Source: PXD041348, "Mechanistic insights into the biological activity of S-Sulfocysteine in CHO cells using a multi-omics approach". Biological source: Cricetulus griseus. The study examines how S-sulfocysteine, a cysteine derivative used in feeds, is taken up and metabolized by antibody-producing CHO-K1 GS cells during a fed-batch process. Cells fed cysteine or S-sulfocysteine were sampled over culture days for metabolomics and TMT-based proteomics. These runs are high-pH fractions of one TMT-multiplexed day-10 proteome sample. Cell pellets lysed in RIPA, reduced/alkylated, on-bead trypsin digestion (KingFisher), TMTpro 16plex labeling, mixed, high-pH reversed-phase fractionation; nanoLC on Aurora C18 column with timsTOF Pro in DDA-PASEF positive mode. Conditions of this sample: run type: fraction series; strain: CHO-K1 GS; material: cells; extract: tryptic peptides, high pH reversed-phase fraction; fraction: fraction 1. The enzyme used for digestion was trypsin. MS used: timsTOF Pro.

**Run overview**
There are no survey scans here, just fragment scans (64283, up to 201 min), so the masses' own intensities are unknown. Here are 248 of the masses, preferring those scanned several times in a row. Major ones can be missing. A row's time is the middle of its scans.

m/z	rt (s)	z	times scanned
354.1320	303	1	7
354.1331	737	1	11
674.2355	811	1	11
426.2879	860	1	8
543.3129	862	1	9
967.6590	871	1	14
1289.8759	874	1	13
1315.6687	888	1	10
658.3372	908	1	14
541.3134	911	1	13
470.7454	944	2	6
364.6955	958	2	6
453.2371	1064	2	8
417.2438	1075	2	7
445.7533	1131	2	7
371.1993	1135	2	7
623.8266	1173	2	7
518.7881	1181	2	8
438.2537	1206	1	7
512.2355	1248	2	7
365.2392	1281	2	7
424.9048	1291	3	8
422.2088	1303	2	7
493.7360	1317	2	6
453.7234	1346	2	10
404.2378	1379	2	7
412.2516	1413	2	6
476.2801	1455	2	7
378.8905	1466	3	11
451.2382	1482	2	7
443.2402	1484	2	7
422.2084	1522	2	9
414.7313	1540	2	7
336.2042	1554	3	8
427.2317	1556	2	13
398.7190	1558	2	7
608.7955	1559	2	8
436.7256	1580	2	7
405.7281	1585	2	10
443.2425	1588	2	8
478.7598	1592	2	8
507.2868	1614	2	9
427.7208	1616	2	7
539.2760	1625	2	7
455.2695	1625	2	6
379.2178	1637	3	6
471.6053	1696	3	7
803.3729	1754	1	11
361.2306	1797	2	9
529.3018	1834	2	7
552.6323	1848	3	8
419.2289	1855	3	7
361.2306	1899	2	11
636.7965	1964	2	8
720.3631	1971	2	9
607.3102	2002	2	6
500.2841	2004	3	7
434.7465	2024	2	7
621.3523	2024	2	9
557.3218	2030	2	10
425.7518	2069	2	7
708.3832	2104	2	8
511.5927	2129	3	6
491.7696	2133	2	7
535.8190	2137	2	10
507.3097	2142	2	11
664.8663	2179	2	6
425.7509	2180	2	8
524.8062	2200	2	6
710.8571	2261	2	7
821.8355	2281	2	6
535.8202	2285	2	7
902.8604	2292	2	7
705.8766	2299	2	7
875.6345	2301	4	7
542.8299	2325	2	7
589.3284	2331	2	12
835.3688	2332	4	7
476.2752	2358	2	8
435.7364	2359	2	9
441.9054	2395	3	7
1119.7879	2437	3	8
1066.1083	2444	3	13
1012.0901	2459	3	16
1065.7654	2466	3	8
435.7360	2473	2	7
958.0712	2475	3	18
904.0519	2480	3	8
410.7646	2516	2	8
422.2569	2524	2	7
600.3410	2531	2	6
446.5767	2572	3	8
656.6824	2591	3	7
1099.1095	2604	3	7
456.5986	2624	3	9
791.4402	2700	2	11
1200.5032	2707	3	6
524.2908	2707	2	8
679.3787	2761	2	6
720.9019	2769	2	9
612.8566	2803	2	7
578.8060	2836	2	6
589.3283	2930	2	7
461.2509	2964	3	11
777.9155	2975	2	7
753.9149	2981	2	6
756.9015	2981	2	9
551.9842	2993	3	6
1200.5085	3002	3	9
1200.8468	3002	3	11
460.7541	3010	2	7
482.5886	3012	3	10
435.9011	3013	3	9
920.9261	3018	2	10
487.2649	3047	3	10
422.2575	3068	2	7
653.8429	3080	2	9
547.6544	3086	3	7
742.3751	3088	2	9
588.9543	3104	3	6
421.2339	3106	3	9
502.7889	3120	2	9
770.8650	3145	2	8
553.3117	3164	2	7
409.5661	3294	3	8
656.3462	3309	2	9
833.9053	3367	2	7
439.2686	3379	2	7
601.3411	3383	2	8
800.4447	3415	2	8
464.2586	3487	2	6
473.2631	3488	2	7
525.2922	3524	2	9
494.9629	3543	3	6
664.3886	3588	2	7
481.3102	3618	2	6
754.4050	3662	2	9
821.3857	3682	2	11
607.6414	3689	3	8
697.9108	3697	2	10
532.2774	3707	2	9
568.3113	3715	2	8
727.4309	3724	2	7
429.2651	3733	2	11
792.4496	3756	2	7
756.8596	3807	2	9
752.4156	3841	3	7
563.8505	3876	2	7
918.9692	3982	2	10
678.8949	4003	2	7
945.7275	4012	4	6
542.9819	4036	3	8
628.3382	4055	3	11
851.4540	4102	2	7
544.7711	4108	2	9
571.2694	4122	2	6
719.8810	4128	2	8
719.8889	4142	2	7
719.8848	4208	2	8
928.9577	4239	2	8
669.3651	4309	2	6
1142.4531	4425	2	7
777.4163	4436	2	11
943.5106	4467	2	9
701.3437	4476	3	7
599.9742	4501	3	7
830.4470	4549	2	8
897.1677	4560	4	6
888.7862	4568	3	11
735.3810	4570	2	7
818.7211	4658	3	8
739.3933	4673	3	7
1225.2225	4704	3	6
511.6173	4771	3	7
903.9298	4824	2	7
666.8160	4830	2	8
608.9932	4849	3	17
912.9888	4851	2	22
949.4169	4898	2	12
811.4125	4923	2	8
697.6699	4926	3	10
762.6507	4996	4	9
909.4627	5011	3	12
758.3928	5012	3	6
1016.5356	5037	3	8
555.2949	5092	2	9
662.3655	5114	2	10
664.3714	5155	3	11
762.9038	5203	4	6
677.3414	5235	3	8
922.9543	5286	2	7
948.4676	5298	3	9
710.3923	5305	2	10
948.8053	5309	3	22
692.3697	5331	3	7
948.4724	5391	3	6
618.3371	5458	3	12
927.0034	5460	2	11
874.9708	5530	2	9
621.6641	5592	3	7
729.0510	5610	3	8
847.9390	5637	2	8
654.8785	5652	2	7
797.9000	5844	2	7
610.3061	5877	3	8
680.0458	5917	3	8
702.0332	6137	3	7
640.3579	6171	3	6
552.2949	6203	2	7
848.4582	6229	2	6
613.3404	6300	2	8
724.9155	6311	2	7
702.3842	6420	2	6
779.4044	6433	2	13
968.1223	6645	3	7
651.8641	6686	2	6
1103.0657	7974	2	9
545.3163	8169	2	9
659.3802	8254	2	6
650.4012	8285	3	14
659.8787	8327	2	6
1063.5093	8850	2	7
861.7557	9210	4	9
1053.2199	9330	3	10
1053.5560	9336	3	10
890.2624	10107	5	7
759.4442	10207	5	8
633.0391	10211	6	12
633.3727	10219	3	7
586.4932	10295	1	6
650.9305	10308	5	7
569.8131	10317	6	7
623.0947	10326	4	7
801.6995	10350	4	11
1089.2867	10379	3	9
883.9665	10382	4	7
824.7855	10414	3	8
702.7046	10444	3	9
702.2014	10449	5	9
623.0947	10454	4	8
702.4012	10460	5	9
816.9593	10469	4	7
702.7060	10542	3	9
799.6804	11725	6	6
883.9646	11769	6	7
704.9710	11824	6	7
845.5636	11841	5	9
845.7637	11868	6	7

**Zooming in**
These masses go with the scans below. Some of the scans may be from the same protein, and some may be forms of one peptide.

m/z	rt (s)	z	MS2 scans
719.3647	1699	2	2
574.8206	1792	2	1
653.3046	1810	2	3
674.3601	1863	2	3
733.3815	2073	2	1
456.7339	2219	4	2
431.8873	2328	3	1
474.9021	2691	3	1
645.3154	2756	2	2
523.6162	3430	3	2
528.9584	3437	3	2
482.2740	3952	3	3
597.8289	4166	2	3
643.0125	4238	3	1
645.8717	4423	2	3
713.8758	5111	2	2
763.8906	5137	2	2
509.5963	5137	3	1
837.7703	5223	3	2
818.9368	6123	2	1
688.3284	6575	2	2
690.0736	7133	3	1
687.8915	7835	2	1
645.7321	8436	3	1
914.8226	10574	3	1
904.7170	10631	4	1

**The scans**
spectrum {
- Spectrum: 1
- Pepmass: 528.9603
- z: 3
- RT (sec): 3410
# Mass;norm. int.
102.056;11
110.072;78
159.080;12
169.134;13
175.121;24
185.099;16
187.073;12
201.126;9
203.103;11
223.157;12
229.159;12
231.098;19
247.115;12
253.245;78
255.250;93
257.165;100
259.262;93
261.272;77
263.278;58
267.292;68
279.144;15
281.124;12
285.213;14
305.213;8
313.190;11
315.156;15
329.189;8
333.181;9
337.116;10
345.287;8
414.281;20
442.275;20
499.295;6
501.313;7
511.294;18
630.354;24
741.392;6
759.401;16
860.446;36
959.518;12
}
Leading candidate: [TMTpro]-HSPVTEGAVEVR
How sure: high
Next best: none
Peaks accounted for: 102.056 E immonium; 110.072 H immonium; 175.121 y(1); 257.165 y(2)-NH3; 305.213 cleaved tag; 414.281 a(1); 442.275 b(1); 501.313 a(2); 511.294 b(2)-H2O; 630.354 y(6); 741.392 y(7)-H2O; 759.401 y(7); 860.446 y(8); 959.518 y(9)

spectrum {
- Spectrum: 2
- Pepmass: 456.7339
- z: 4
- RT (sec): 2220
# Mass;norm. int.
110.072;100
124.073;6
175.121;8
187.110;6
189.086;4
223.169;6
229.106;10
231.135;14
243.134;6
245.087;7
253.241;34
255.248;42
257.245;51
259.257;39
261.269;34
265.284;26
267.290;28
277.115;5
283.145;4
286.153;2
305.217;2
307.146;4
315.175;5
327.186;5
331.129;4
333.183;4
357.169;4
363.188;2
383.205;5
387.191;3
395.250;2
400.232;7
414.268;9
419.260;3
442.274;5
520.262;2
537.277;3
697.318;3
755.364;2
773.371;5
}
Leading candidate: [TMTpro]-HSEDVGVVC[Carbamidomethyl]HPQR
How sure: fairly high
Next best: none
Peaks accounted for: 110.072 H immonium; 175.121 y(1); 286.153 y(2)-NH3; 305.217 cleaved tag; 383.205 y(3)-NH3; 387.191 b(4)²⁺; 400.232 y(3); 442.274 b(1); 520.262 y(4)-NH3; 697.318 y(5); 755.364 b(4)-H2O; 773.371 b(4)

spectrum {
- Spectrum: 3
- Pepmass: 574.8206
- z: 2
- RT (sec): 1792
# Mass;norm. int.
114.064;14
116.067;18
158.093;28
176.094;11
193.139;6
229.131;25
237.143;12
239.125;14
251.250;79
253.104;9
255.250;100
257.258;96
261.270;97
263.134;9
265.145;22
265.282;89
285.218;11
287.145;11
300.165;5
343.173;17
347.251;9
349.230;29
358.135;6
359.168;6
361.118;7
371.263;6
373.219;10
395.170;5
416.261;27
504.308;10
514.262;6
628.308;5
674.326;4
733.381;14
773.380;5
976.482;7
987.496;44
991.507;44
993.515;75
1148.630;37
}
Leading candidate: [TMTpro]-AQNDVAAR
How sure: fairly high
Next best: none
Peaks accounted for: 158.093 y(1)-NH3; 229.131 y(2)-NH3; 300.165 y(3)-NH3; 416.261 y(4); 504.308 b(2); 514.262 y(5)-NH3; 628.308 y(6)-NH3; 733.381 b(4); 773.380 y(7); 1148.630 precursor

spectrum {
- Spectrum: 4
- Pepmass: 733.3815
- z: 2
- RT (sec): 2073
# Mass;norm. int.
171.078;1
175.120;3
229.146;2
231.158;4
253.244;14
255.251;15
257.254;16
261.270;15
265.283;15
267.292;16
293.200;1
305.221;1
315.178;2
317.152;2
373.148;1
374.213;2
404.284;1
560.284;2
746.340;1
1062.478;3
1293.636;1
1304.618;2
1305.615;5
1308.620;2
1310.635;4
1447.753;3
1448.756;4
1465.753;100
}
Leading candidate: [TMTpro]-VQSTGEGEAQR
How sure: fairly high
Next best: none
Peaks accounted for: 175.120 y(1); 374.213 y(3); 404.284 b(1); 560.284 y(5); 746.340 y(7); 1062.478 y(10); 1465.753 precursor

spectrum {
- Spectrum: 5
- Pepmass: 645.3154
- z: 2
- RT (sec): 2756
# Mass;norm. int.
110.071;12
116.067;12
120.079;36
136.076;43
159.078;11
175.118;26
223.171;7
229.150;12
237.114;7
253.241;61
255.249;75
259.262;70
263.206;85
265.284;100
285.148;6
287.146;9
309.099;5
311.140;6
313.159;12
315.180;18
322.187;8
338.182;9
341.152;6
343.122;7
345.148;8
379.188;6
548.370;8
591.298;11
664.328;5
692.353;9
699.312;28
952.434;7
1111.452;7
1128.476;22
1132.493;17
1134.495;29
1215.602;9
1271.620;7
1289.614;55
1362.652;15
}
Leading candidate: [TMTpro]-NGDTMEYR
How sure: fairly high
Next best: none
Peaks accounted for: 136.076 Y immonium; 175.118 y(1); 338.182 y(2); 341.152 y(5)-H2O²⁺; 692.353 b(4); 699.312 y(5); 952.434 b(6); 1289.614 precursor

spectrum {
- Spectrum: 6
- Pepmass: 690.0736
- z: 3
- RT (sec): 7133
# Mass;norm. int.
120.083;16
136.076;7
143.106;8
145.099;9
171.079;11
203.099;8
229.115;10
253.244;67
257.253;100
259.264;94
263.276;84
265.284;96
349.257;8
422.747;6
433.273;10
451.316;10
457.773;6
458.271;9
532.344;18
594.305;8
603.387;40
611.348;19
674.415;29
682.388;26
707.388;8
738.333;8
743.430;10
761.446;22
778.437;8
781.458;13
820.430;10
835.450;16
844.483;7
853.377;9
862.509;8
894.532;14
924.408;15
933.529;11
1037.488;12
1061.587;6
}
Leading candidate: [TMTpro]-QVAASTAQLLVAC[Carbamidomethyl]K[TMTpro]
How sure: high
Next best: none
Peaks accounted for: 433.273 b(1); 451.316 y(1); 532.344 b(2); 603.387 b(3); 611.348 y(2); 674.415 b(4); 682.388 y(3); 743.430 b(5)-H2O; 761.446 b(5); 781.458 y(4); 844.483 b(6)-H2O; 862.509 b(6); 894.532 y(5); 933.529 b(7); 1061.587 b(8)

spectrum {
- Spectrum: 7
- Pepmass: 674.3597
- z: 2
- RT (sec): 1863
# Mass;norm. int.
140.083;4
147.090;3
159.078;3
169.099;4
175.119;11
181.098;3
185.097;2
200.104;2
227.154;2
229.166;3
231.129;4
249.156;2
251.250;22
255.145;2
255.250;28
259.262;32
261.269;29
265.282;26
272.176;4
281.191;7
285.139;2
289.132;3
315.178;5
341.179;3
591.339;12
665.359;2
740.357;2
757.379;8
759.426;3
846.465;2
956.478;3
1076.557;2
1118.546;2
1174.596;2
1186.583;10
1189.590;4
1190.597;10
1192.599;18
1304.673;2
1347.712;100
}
Leading candidate: [TMTpro]-SAQPASTEPR
How sure: fairly high
Next best: none
Peaks accounted for: 175.119 y(1); 255.145 y(2)-NH3; 272.176 y(2); 591.339 b(3); 665.359 precursor-H2O²⁺; 740.357 y(7)-NH3; 757.379 y(7); 759.426 b(5); 846.465 b(6); 956.478 y(9); 1076.557 b(8); 1347.712 precursor

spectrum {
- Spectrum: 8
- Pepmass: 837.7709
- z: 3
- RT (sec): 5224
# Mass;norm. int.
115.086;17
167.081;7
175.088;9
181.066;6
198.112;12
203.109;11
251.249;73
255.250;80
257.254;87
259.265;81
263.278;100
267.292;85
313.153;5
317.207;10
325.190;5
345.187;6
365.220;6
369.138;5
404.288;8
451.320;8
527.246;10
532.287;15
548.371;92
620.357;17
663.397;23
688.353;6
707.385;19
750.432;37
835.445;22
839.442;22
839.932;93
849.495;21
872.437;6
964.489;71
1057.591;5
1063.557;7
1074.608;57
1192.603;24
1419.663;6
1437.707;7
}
Leading candidate: [TMTpro]-VTDSQEVESASPQVSDPK[TMTpro]
How sure: high
Next best: none
Peaks accounted for: 404.288 b(1); 451.320 y(1); 527.246 PQVSD internal; 548.371 y(2); 620.357 b(3); 663.397 y(3); 707.385 b(4); 750.432 y(4); 835.445 b(5); 849.495 y(5); 964.489 b(6); 1057.591 y(7)-NH3; 1063.557 b(7); 1074.608 y(7); 1192.603 b(8); 1437.707 b(11)

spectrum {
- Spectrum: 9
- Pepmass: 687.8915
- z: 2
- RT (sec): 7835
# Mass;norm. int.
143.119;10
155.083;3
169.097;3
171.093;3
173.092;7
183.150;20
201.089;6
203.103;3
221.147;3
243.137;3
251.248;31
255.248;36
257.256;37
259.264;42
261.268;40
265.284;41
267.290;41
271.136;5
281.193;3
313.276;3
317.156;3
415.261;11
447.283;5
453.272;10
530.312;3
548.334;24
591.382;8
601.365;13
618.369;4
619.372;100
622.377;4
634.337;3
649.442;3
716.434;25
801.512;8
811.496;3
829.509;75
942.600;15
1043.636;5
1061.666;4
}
Leading candidate: [TMTpro]-AATAPLLEAVD
How sure: high
Next best: none
Peaks accounted for: 447.283 b(2); 453.272 PLLE internal; 548.334 b(3); 601.365 b(4)-H2O; 619.372 b(4); 716.434 b(5); 801.512 a(6); 811.496 b(6)-H2O; 829.509 b(6); 942.600 b(7)

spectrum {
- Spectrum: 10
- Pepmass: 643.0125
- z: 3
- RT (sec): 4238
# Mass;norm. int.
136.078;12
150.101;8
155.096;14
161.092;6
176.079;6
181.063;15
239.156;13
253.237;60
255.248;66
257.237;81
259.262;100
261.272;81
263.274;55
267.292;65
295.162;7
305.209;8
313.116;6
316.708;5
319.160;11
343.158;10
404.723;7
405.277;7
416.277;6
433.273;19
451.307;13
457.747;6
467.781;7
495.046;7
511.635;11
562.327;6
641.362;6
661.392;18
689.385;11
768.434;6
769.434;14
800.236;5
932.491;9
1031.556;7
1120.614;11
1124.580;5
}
Leading candidate: [TMTpro]-QQQQNVEDAMK[TMTpro]
How sure: fairly high
Next best: none
Peaks accounted for: 405.277 a(1); 433.273 b(1); 661.392 a(3); 689.385 b(3); 768.434 y(4)

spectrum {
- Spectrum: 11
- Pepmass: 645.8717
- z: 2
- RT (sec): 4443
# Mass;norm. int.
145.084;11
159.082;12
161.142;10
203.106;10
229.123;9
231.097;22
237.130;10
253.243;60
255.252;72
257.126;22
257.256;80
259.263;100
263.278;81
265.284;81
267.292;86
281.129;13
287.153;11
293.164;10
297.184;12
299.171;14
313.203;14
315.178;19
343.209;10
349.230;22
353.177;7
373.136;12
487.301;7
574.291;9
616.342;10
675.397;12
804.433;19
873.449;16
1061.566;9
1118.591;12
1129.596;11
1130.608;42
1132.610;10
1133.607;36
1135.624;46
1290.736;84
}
Leading candidate: [TMTpro]-LAGEEQALR
How sure: fairly high
Next best: none
Peaks accounted for: 487.301 y(4); 616.342 y(5); 675.397 b(4); 804.433 b(5); 873.449 y(8); 1290.736 precursor

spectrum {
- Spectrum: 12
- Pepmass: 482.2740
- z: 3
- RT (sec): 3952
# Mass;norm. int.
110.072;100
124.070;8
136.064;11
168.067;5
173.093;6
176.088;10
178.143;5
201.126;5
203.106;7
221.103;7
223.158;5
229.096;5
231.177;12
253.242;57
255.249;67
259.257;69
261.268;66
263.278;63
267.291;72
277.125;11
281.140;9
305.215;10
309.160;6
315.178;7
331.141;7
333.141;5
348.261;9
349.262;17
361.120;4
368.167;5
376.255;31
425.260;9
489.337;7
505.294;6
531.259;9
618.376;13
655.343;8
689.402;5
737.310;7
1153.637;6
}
Leading candidate: [TMTpro]-ALEATTEHIR
How sure: high
Next best: none
Peaks accounted for: 110.072 H immonium; 305.215 cleaved tag; 348.261 a(1); 376.255 b(1); 425.260 y(3); 489.337 b(2); 618.376 b(3); 655.343 y(5); 689.402 b(4)

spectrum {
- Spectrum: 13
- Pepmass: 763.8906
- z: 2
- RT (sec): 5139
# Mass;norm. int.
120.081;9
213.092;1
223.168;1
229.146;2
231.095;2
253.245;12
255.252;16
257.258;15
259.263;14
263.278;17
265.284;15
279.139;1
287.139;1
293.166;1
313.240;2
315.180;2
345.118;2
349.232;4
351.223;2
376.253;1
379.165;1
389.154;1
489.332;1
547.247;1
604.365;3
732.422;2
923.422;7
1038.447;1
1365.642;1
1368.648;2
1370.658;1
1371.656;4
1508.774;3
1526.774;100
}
Leading candidate: [TMTpro]-ALDGAFTEENR
How sure: fairly high
Next best: none
Peaks accounted for: 120.081 F immonium; 376.253 b(1); 489.332 b(2); 547.247 y(4); 604.365 b(3); 732.422 b(5); 923.422 y(8); 1038.447 y(9); 1526.774 precursor

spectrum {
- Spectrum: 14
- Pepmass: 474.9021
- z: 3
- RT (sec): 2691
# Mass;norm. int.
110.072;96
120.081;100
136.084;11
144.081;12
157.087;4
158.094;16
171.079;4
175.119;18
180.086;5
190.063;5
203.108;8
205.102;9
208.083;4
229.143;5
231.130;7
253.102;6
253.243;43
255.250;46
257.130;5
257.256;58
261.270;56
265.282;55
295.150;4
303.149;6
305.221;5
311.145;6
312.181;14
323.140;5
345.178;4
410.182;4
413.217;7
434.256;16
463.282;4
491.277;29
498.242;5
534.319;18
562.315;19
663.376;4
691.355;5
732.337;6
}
Leading candidate: [TMTpro]-EGAESFADHR
How sure: high
Next best: none
Peaks accounted for: 110.072 H immonium; 120.081 F immonium; 158.094 y(1)-NH3; 175.119 y(1); 205.102 y(3)-H2O²⁺; 295.150 y(2)-NH3; 312.181 y(2); 410.182 y(3)-NH3; 434.256 b(1); 463.282 a(2); 491.277 b(2); 498.242 y(4); 534.319 a(3); 562.315 b(3); 691.355 b(4); 732.337 y(6)

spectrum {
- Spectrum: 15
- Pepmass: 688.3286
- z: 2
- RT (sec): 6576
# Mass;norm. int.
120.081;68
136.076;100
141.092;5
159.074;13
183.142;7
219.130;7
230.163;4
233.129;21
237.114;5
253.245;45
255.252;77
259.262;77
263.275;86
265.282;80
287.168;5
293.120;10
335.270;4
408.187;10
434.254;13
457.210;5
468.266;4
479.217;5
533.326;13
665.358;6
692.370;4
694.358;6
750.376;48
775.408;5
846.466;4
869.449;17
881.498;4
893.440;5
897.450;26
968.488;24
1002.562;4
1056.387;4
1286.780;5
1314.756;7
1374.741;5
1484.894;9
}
Leading candidate: [TMTpro]-EVC[Carbamidomethyl]GFAPYE
How sure: high
Next best: none
Peaks accounted for: 120.081 F immonium; 136.076 Y immonium; 434.254 b(1); 479.217 y(4); 533.326 b(2); 665.358 a(3); 750.376 b(4); 869.449 a(5); 897.450 b(5); 968.488 b(6)

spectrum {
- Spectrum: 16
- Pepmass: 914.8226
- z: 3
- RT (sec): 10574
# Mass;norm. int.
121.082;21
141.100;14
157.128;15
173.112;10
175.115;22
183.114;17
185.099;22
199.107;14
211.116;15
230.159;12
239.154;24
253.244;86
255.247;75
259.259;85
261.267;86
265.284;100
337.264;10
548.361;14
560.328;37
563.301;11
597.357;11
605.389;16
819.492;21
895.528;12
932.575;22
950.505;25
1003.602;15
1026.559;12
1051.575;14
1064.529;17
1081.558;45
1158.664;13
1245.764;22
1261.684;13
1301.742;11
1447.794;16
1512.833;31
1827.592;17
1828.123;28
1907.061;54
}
Leading candidate: [TMTpro]-SAVSGIIADLDTTIMFATAGTLNR
How sure: fairly high
Next best: none
Peaks accounted for: 819.492 b(6); 932.575 b(7); 950.505 y(9); 1003.602 b(8); 1064.529 y(10)-NH3; 1081.558 y(10); 1447.794 b(12)

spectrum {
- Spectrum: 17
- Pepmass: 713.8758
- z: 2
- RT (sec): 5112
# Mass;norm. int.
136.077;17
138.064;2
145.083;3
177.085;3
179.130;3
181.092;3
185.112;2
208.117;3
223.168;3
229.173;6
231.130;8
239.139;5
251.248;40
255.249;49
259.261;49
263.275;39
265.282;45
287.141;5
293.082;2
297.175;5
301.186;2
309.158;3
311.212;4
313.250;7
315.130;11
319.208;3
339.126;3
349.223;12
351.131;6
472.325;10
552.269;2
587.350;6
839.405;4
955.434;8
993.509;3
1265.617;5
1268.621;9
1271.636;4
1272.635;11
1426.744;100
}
Leading candidate: [TMTpro]-EYQDDLALR
How sure: fairly high
Next best: none
Peaks accounted for: 136.077 Y immonium; 472.325 y(4); 587.350 y(5); 955.434 b(5); 993.509 y(8); 1426.744 precursor

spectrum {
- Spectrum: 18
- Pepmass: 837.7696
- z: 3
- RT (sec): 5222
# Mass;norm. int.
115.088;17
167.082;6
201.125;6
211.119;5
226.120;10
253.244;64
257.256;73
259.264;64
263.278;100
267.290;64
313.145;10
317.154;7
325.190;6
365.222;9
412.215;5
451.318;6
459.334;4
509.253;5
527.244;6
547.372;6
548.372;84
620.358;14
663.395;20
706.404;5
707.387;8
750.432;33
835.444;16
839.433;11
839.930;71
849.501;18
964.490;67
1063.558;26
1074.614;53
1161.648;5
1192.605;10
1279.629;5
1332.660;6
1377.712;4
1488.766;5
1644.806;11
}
Same precursor as scan 8 and at about the same time. The peaks in common include that scan's b(7), b(8), y(1), y(2), y(3), y(4), y(5) and y(7).
Leading candidate: [TMTpro]-VTDSQEVESASPQVSDPK[TMTpro]
How sure: high
Next best: none
Peaks accounted for: 226.120 PQ internal; 451.318 y(1); 527.244 PQVSD internal; 548.372 y(2); 620.358 b(3); 663.395 y(3); 707.387 b(4); 750.432 y(4); 835.444 b(5); 849.501 y(5); 964.490 b(6); 1063.558 b(7); 1074.614 y(7); 1161.648 y(8); 1192.605 b(8); 1279.629 b(9); 1332.660 b(10)-H2O; 1644.806 b(13)-H2O

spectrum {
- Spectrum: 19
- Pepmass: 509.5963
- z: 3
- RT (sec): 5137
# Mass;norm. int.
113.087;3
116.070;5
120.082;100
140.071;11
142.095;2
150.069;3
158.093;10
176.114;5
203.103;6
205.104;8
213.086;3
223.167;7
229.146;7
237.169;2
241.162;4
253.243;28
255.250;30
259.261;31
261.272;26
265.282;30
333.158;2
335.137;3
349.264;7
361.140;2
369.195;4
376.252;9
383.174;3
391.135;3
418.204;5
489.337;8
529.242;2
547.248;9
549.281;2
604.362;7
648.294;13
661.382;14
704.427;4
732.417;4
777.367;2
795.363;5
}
Same neutral mass as scan 13, in a different charge state and at about the same time. Shared peaks include scan 13's b(1), b(2), b(3), b(5) and y(4).
Leading candidate: [TMTpro]-ALDGAFTEENR
How sure: high
Next best: none
Peaks accounted for: 120.082 F immonium; 158.093 y(1)-NH3; 376.252 b(1); 418.204 y(3); 489.337 b(2); 529.242 y(4)-H2O; 547.248 y(4); 604.362 b(3); 648.294 y(5); 661.382 b(4); 704.427 a(5); 732.417 b(5); 795.363 y(6)

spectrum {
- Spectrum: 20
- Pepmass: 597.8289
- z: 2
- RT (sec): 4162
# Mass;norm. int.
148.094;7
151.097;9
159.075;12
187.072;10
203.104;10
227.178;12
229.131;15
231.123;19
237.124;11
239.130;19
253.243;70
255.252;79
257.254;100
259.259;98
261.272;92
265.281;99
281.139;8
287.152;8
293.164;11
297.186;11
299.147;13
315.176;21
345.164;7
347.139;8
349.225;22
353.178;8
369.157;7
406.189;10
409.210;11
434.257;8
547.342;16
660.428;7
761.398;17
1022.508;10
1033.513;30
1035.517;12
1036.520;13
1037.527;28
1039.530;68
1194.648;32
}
Leading candidate: [TMTpro]-ELIEC[Carbamidomethyl]AR
How sure: low
Next best: none
Peaks accounted for: 229.131 y(2)-NH3; 406.189 y(3); 434.257 b(1); 547.342 b(2); 660.428 b(3); 761.398 y(6); 1194.648 precursor

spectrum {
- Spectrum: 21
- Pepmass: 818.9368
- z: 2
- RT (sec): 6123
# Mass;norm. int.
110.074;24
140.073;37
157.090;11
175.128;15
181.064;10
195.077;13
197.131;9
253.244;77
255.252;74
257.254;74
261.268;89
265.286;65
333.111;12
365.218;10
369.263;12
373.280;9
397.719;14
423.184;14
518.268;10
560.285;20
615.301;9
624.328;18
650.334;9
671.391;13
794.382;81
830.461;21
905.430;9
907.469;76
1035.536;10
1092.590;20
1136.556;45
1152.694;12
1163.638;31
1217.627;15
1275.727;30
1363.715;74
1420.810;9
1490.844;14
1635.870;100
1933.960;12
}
Leading candidate: [TMTpro]-TEDSGLQTQVIAA
How sure: high
Next best: none
Peaks accounted for: 650.334 b(3); 794.382 b(5); 907.469 b(6); 1035.536 b(7); 1136.556 b(8); 1363.715 b(10)

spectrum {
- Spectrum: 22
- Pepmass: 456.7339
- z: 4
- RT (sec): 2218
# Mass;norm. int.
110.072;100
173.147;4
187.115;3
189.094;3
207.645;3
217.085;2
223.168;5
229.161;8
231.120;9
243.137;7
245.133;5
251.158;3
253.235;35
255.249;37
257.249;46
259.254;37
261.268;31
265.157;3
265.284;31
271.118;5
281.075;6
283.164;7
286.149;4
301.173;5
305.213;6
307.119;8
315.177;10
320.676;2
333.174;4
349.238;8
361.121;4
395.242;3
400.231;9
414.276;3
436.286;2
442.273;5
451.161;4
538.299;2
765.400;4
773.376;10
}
The same precursor as scan 2 and at about the same time. Recurring here: that scan's b(1), b(4) and y(3).
Leading candidate: [TMTpro]-HSEDVGVVC[Carbamidomethyl]HPQR
How sure: fairly high
Next best: none
Peaks accounted for: 110.072 H immonium; 265.157 b(2)²⁺; 286.149 y(2)-NH3; 305.213 cleaved tag; 320.676 b(3)-H2O²⁺; 400.231 y(3); 414.276 a(1); 442.273 b(1); 773.376 b(4)

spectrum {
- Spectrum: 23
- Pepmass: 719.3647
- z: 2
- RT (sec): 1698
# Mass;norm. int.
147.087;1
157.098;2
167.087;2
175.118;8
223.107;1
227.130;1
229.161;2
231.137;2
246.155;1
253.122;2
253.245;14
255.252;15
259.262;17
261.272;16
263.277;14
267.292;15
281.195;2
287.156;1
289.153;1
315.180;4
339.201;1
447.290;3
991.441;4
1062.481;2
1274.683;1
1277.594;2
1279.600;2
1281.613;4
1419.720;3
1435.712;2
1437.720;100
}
Leading candidate: [TMTpro]-AAPSSSSGAGDAR
How sure: fairly high
Next best: none
Peaks accounted for: 175.118 y(1); 246.155 y(2); 447.290 b(2); 991.441 y(11); 1062.481 y(12); 1437.720 precursor

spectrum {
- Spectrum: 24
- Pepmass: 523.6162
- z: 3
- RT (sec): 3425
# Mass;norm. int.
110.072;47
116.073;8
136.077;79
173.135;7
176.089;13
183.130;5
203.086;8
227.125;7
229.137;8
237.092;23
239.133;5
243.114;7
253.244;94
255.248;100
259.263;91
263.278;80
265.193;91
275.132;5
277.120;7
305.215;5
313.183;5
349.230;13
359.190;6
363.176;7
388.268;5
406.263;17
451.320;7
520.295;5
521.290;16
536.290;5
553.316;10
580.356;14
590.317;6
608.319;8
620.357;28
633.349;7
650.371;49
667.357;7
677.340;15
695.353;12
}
Leading candidate: [TMTpro]-TVDPSDPQHLR
How sure: fairly high
Next best: none
Peaks accounted for: 110.072 H immonium; 305.215 cleaved tag; 406.263 b(1); 536.290 y(4)-NH3; 553.316 y(4); 620.357 b(3); 633.349 y(5)-NH3; 650.371 y(5)

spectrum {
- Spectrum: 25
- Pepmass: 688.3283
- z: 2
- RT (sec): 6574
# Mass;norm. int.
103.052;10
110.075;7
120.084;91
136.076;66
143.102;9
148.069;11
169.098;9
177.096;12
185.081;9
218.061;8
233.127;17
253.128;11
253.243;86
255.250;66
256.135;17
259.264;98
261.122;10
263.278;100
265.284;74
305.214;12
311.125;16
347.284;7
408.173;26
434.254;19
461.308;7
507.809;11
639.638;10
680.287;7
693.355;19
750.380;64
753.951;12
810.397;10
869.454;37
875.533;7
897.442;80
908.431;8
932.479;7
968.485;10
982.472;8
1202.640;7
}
The same precursor as scan 15 and at about the same time. Shared peaks include scan 15's b(1), b(4), b(5) and b(6).
Leading candidate: [TMTpro]-EVC[Carbamidomethyl]GFAPYE
How sure: high
Next best: none
Peaks accounted for: 136.076 Y immonium; 305.214 cleaved tag; 311.125 y(2); 408.173 y(3); 434.254 b(1); 693.355 b(3); 750.380 b(4); 869.454 a(5); 897.442 b(5); 968.485 b(6)

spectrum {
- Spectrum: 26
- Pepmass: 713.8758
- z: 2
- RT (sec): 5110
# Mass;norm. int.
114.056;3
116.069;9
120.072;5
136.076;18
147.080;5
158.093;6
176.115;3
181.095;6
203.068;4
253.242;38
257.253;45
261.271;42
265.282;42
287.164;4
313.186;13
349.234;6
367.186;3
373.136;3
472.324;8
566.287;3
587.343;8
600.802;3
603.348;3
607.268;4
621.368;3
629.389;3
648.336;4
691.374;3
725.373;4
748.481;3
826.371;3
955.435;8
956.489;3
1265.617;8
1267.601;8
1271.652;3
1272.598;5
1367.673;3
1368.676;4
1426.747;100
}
The same precursor as scan 17 and at about the same time. Recurring here: scan 17's b(5), y(4) and y(5).
Leading candidate: [TMTpro]-EYQDDLALR
How sure: fairly high
Next best: none
Peaks accounted for: 136.076 Y immonium; 158.093 y(1)-NH3; 472.324 y(4); 587.343 y(5); 725.373 b(3); 955.435 b(5); 1426.747 precursor

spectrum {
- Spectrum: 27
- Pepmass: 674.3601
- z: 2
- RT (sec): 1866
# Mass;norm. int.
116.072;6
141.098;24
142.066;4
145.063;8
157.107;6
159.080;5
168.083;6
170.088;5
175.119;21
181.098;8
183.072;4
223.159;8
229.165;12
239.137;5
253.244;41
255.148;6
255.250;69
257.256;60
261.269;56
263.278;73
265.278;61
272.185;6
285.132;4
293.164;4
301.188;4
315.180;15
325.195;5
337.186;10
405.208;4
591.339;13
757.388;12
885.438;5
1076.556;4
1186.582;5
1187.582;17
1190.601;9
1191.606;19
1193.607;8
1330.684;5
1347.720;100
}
Same precursor as scan 7 and at about the same time. The peaks in common include scan 7's b(3), b(8), y(1) and y(7).
Leading candidate: [TMTpro]-SAQPASTEPR
How sure: fairly high
Next best: none
Peaks accounted for: 157.107 y(1)-H2O; 175.119 y(1); 255.148 y(2)-NH3; 591.339 b(3); 757.388 y(7); 885.438 y(8); 1076.556 b(8); 1347.720 precursor

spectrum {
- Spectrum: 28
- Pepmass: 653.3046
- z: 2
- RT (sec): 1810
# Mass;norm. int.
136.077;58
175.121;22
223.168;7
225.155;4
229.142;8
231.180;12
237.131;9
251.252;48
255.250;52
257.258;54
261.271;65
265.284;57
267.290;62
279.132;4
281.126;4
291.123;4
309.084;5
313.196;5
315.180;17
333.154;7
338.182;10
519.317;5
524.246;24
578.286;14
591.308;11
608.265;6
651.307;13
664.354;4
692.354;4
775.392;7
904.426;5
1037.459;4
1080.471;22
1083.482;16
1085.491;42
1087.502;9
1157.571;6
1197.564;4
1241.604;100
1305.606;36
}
Relative to scan 5, this peptide measures about 15.98 Da heavier. Shared peaks include that scan's b(4), y(1) and y(2).
Leading candidate: [TMTpro]-NGDTM[Oxidation]EYR
How sure: fairly high
Next best: none
Peaks accounted for: 136.077 Y immonium; 175.121 y(1); 338.182 y(2); 591.308 b(3); 651.307 y(5)-CH4SO; 664.354 a(4); 692.354 b(4); 775.392 b(5)-CH4SO; 1305.606 precursor

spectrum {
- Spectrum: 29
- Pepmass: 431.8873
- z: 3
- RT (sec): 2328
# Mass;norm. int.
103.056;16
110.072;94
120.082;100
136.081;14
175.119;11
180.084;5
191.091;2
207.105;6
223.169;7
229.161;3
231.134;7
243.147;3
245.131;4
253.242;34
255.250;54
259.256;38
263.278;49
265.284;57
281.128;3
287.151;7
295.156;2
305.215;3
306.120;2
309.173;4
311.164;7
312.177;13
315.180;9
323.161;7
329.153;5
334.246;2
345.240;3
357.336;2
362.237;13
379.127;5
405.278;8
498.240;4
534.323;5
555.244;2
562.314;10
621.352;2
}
Relative to scan 14, the neutral mass is about 129.04 Da lighter. Recurring here: scan 14's y(1), y(2) and y(4). Shifted by that mass: scan 14's b(2) to 362.237 (b(1) here), b(4) to 562.314 (b(3) here).
Leading candidate: [TMTpro]-GAESFADHR
How sure: low
Next best: none
Peaks accounted for: 110.072 H immonium; 120.082 F immonium; 175.119 y(1); 295.156 y(2)-NH3; 305.215 cleaved tag; 312.177 y(2); 323.161 y(5)²⁺; 334.246 a(1); 362.237 b(1); 405.278 a(2); 498.240 y(4); 534.323 a(3); 562.314 b(3)

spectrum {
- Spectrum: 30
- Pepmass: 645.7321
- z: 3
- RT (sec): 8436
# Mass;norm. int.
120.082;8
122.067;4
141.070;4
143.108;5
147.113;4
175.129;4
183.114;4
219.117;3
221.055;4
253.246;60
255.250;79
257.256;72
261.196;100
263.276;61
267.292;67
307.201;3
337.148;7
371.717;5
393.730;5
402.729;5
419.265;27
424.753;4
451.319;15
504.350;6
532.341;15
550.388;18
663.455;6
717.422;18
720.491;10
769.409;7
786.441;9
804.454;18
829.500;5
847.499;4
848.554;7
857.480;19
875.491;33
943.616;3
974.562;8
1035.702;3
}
Leading candidate: [TMTpro]-NLNASAVIQGLVK[TMTpro]
How sure: high
Next best: none
Peaks accounted for: 451.319 y(1); 504.350 a(2); 532.341 b(2); 550.388 y(2); 717.422 b(4); 720.491 y(4); 786.441 b(5)-H2O; 804.454 b(5); 847.499 a(6); 848.554 y(5); 857.480 b(6)-H2O; 875.491 b(6); 974.562 b(7)

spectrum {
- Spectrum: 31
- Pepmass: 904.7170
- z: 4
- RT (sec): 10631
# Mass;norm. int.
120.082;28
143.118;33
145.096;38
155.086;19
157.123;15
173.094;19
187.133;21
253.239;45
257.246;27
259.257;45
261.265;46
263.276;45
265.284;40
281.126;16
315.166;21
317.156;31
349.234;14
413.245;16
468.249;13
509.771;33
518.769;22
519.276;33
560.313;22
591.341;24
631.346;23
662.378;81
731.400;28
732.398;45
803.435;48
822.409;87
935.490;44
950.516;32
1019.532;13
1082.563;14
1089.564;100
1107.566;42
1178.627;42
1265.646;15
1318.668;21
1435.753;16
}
Leading candidate: [TMTpro]-GTQAC[Carbamidomethyl]ITAASAVSGIIADLDTTIMFATAGTLNR
How sure: fairly high
Next best: none
Peaks accounted for: 120.082 F immonium; 315.166 AVSG internal; 560.313 y(5); 591.341 b(3); 631.346 y(6); 662.378 b(4); 732.398 y(7); 803.435 y(8); 822.409 b(5); 935.490 b(6); 1089.564 b(8)-H2O; 1107.566 b(8); 1265.646 b(10); 1318.668 b(11)-H2O; 1435.753 b(12)

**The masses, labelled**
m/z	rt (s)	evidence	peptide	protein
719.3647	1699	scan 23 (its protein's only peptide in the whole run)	[TMTpro]-AAPSSSSGAGDAR	Lysophosphatidylcholine acyltransferase 1 (A0A9J7FDL4) (rests on one peptide)
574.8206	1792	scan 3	[TMTpro]-AQNDVAAR	Rbck1
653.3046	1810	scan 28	[TMTpro]-NGDTM[Oxidation]EYR	Tln1
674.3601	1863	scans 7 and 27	[TMTpro]-SAQPASTEPR	Tln1
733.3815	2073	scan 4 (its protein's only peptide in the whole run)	[TMTpro]-VQSTGEGEAQR	Protein FAM91A1 isoform X7 (A0A9J7GJ86) (rests on one peptide)
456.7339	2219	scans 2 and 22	[TMTpro]-HSEDVGVVC[Carbamidomethyl]HPQR	Loxl4
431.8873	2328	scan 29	[TMTpro]-GAESFADHR (uncertain)	Tln1, if the peptide is right
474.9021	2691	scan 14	[TMTpro]-EGAESFADHR	Tln1
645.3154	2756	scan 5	[TMTpro]-NGDTMEYR	Tln1
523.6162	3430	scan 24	[TMTpro]-TVDPSDPQHLR	BUD13 homolog (G3I7Q6)
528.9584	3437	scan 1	[TMTpro]-HSPVTEGAVEVR	Loxl4
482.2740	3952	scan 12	[TMTpro]-ALEATTEHIR	Tln1
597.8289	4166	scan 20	[TMTpro]-ELIEC[Carbamidomethyl]AR (uncertain)	Tln1, if the peptide is right
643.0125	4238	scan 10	[TMTpro]-QQQQNVEDAMK[TMTpro]	BUD13 homolog (G3I7Q6)
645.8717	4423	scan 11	[TMTpro]-LAGEEQALR	Rbck1
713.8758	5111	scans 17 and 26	[TMTpro]-EYQDDLALR	Rbck1
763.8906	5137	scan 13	[TMTpro]-ALDGAFTEENR	Tln1
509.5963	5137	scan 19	[TMTpro]-ALDGAFTEENR	Tln1
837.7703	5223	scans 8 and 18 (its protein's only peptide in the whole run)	[TMTpro]-VTDSQEVESASPQVSDPK[TMTpro]	Tetratricopeptide repeat protein 1 (G3HDX2) (rests on one peptide)
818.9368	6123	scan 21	[TMTpro]-TEDSGLQTQVIAA	Tln1
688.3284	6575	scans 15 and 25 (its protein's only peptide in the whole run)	[TMTpro]-EVC[Carbamidomethyl]GFAPYE	60S ribosomal protein L36 (A0A3L7HL02) (rests on one peptide)
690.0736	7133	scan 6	[TMTpro]-QVAASTAQLLVAC[Carbamidomethyl]K[TMTpro]	Tln1
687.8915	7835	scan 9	[TMTpro]-AATAPLLEAVD	Tln1
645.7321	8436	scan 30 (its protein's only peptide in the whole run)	[TMTpro]-NLNASAVIQGLVK[TMTpro]	WD repeat-containing protein 75 (A0A061ID83) (rests on one peptide)
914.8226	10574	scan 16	[TMTpro]-SAVSGIIADLDTTIMFATAGTLNR	Tln1
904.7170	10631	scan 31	[TMTpro]-GTQAC[Carbamidomethyl]ITAASAVSGIIADLDTTIMFATAGTLNR	Tln1

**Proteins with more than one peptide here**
- Scans 1, 2 and 22: 2 peptides of Lysyl oxidase homolog 4 (Loxl4, A0A9J7FPG9). These scans cover residues 125-137 and 172-183 of its 758 residues.
- Scans 3, 11, 17 and 26: 3 peptides of RanBP-type and C3HC4-type zinc finger-containing protein 1 (Rbck1, A0A8C2LYT3). These scans cover residues 238-246 and 411-427 of its 508 residues.
- Scans 5, 6, 7, 9, 12, 13, 14, 16, 19, 21, 27, 28 and 31: 10 peptides of Talin 1 (Tln1, A0A8C2QN44). These scans cover residues 75-82, 625-634, 693-705, 1545-1555, 1560-1570, 1974-2016, 2145-2154 and 2430-2443 of its 2578 residues. Scans 20 and 29 may belong here too.
- Scans 10 and 24: 2 peptides of BUD13 homolog (I79_019553, G3I7Q6). These scans cover residues 351-361 and 593-603 of its 706 residues.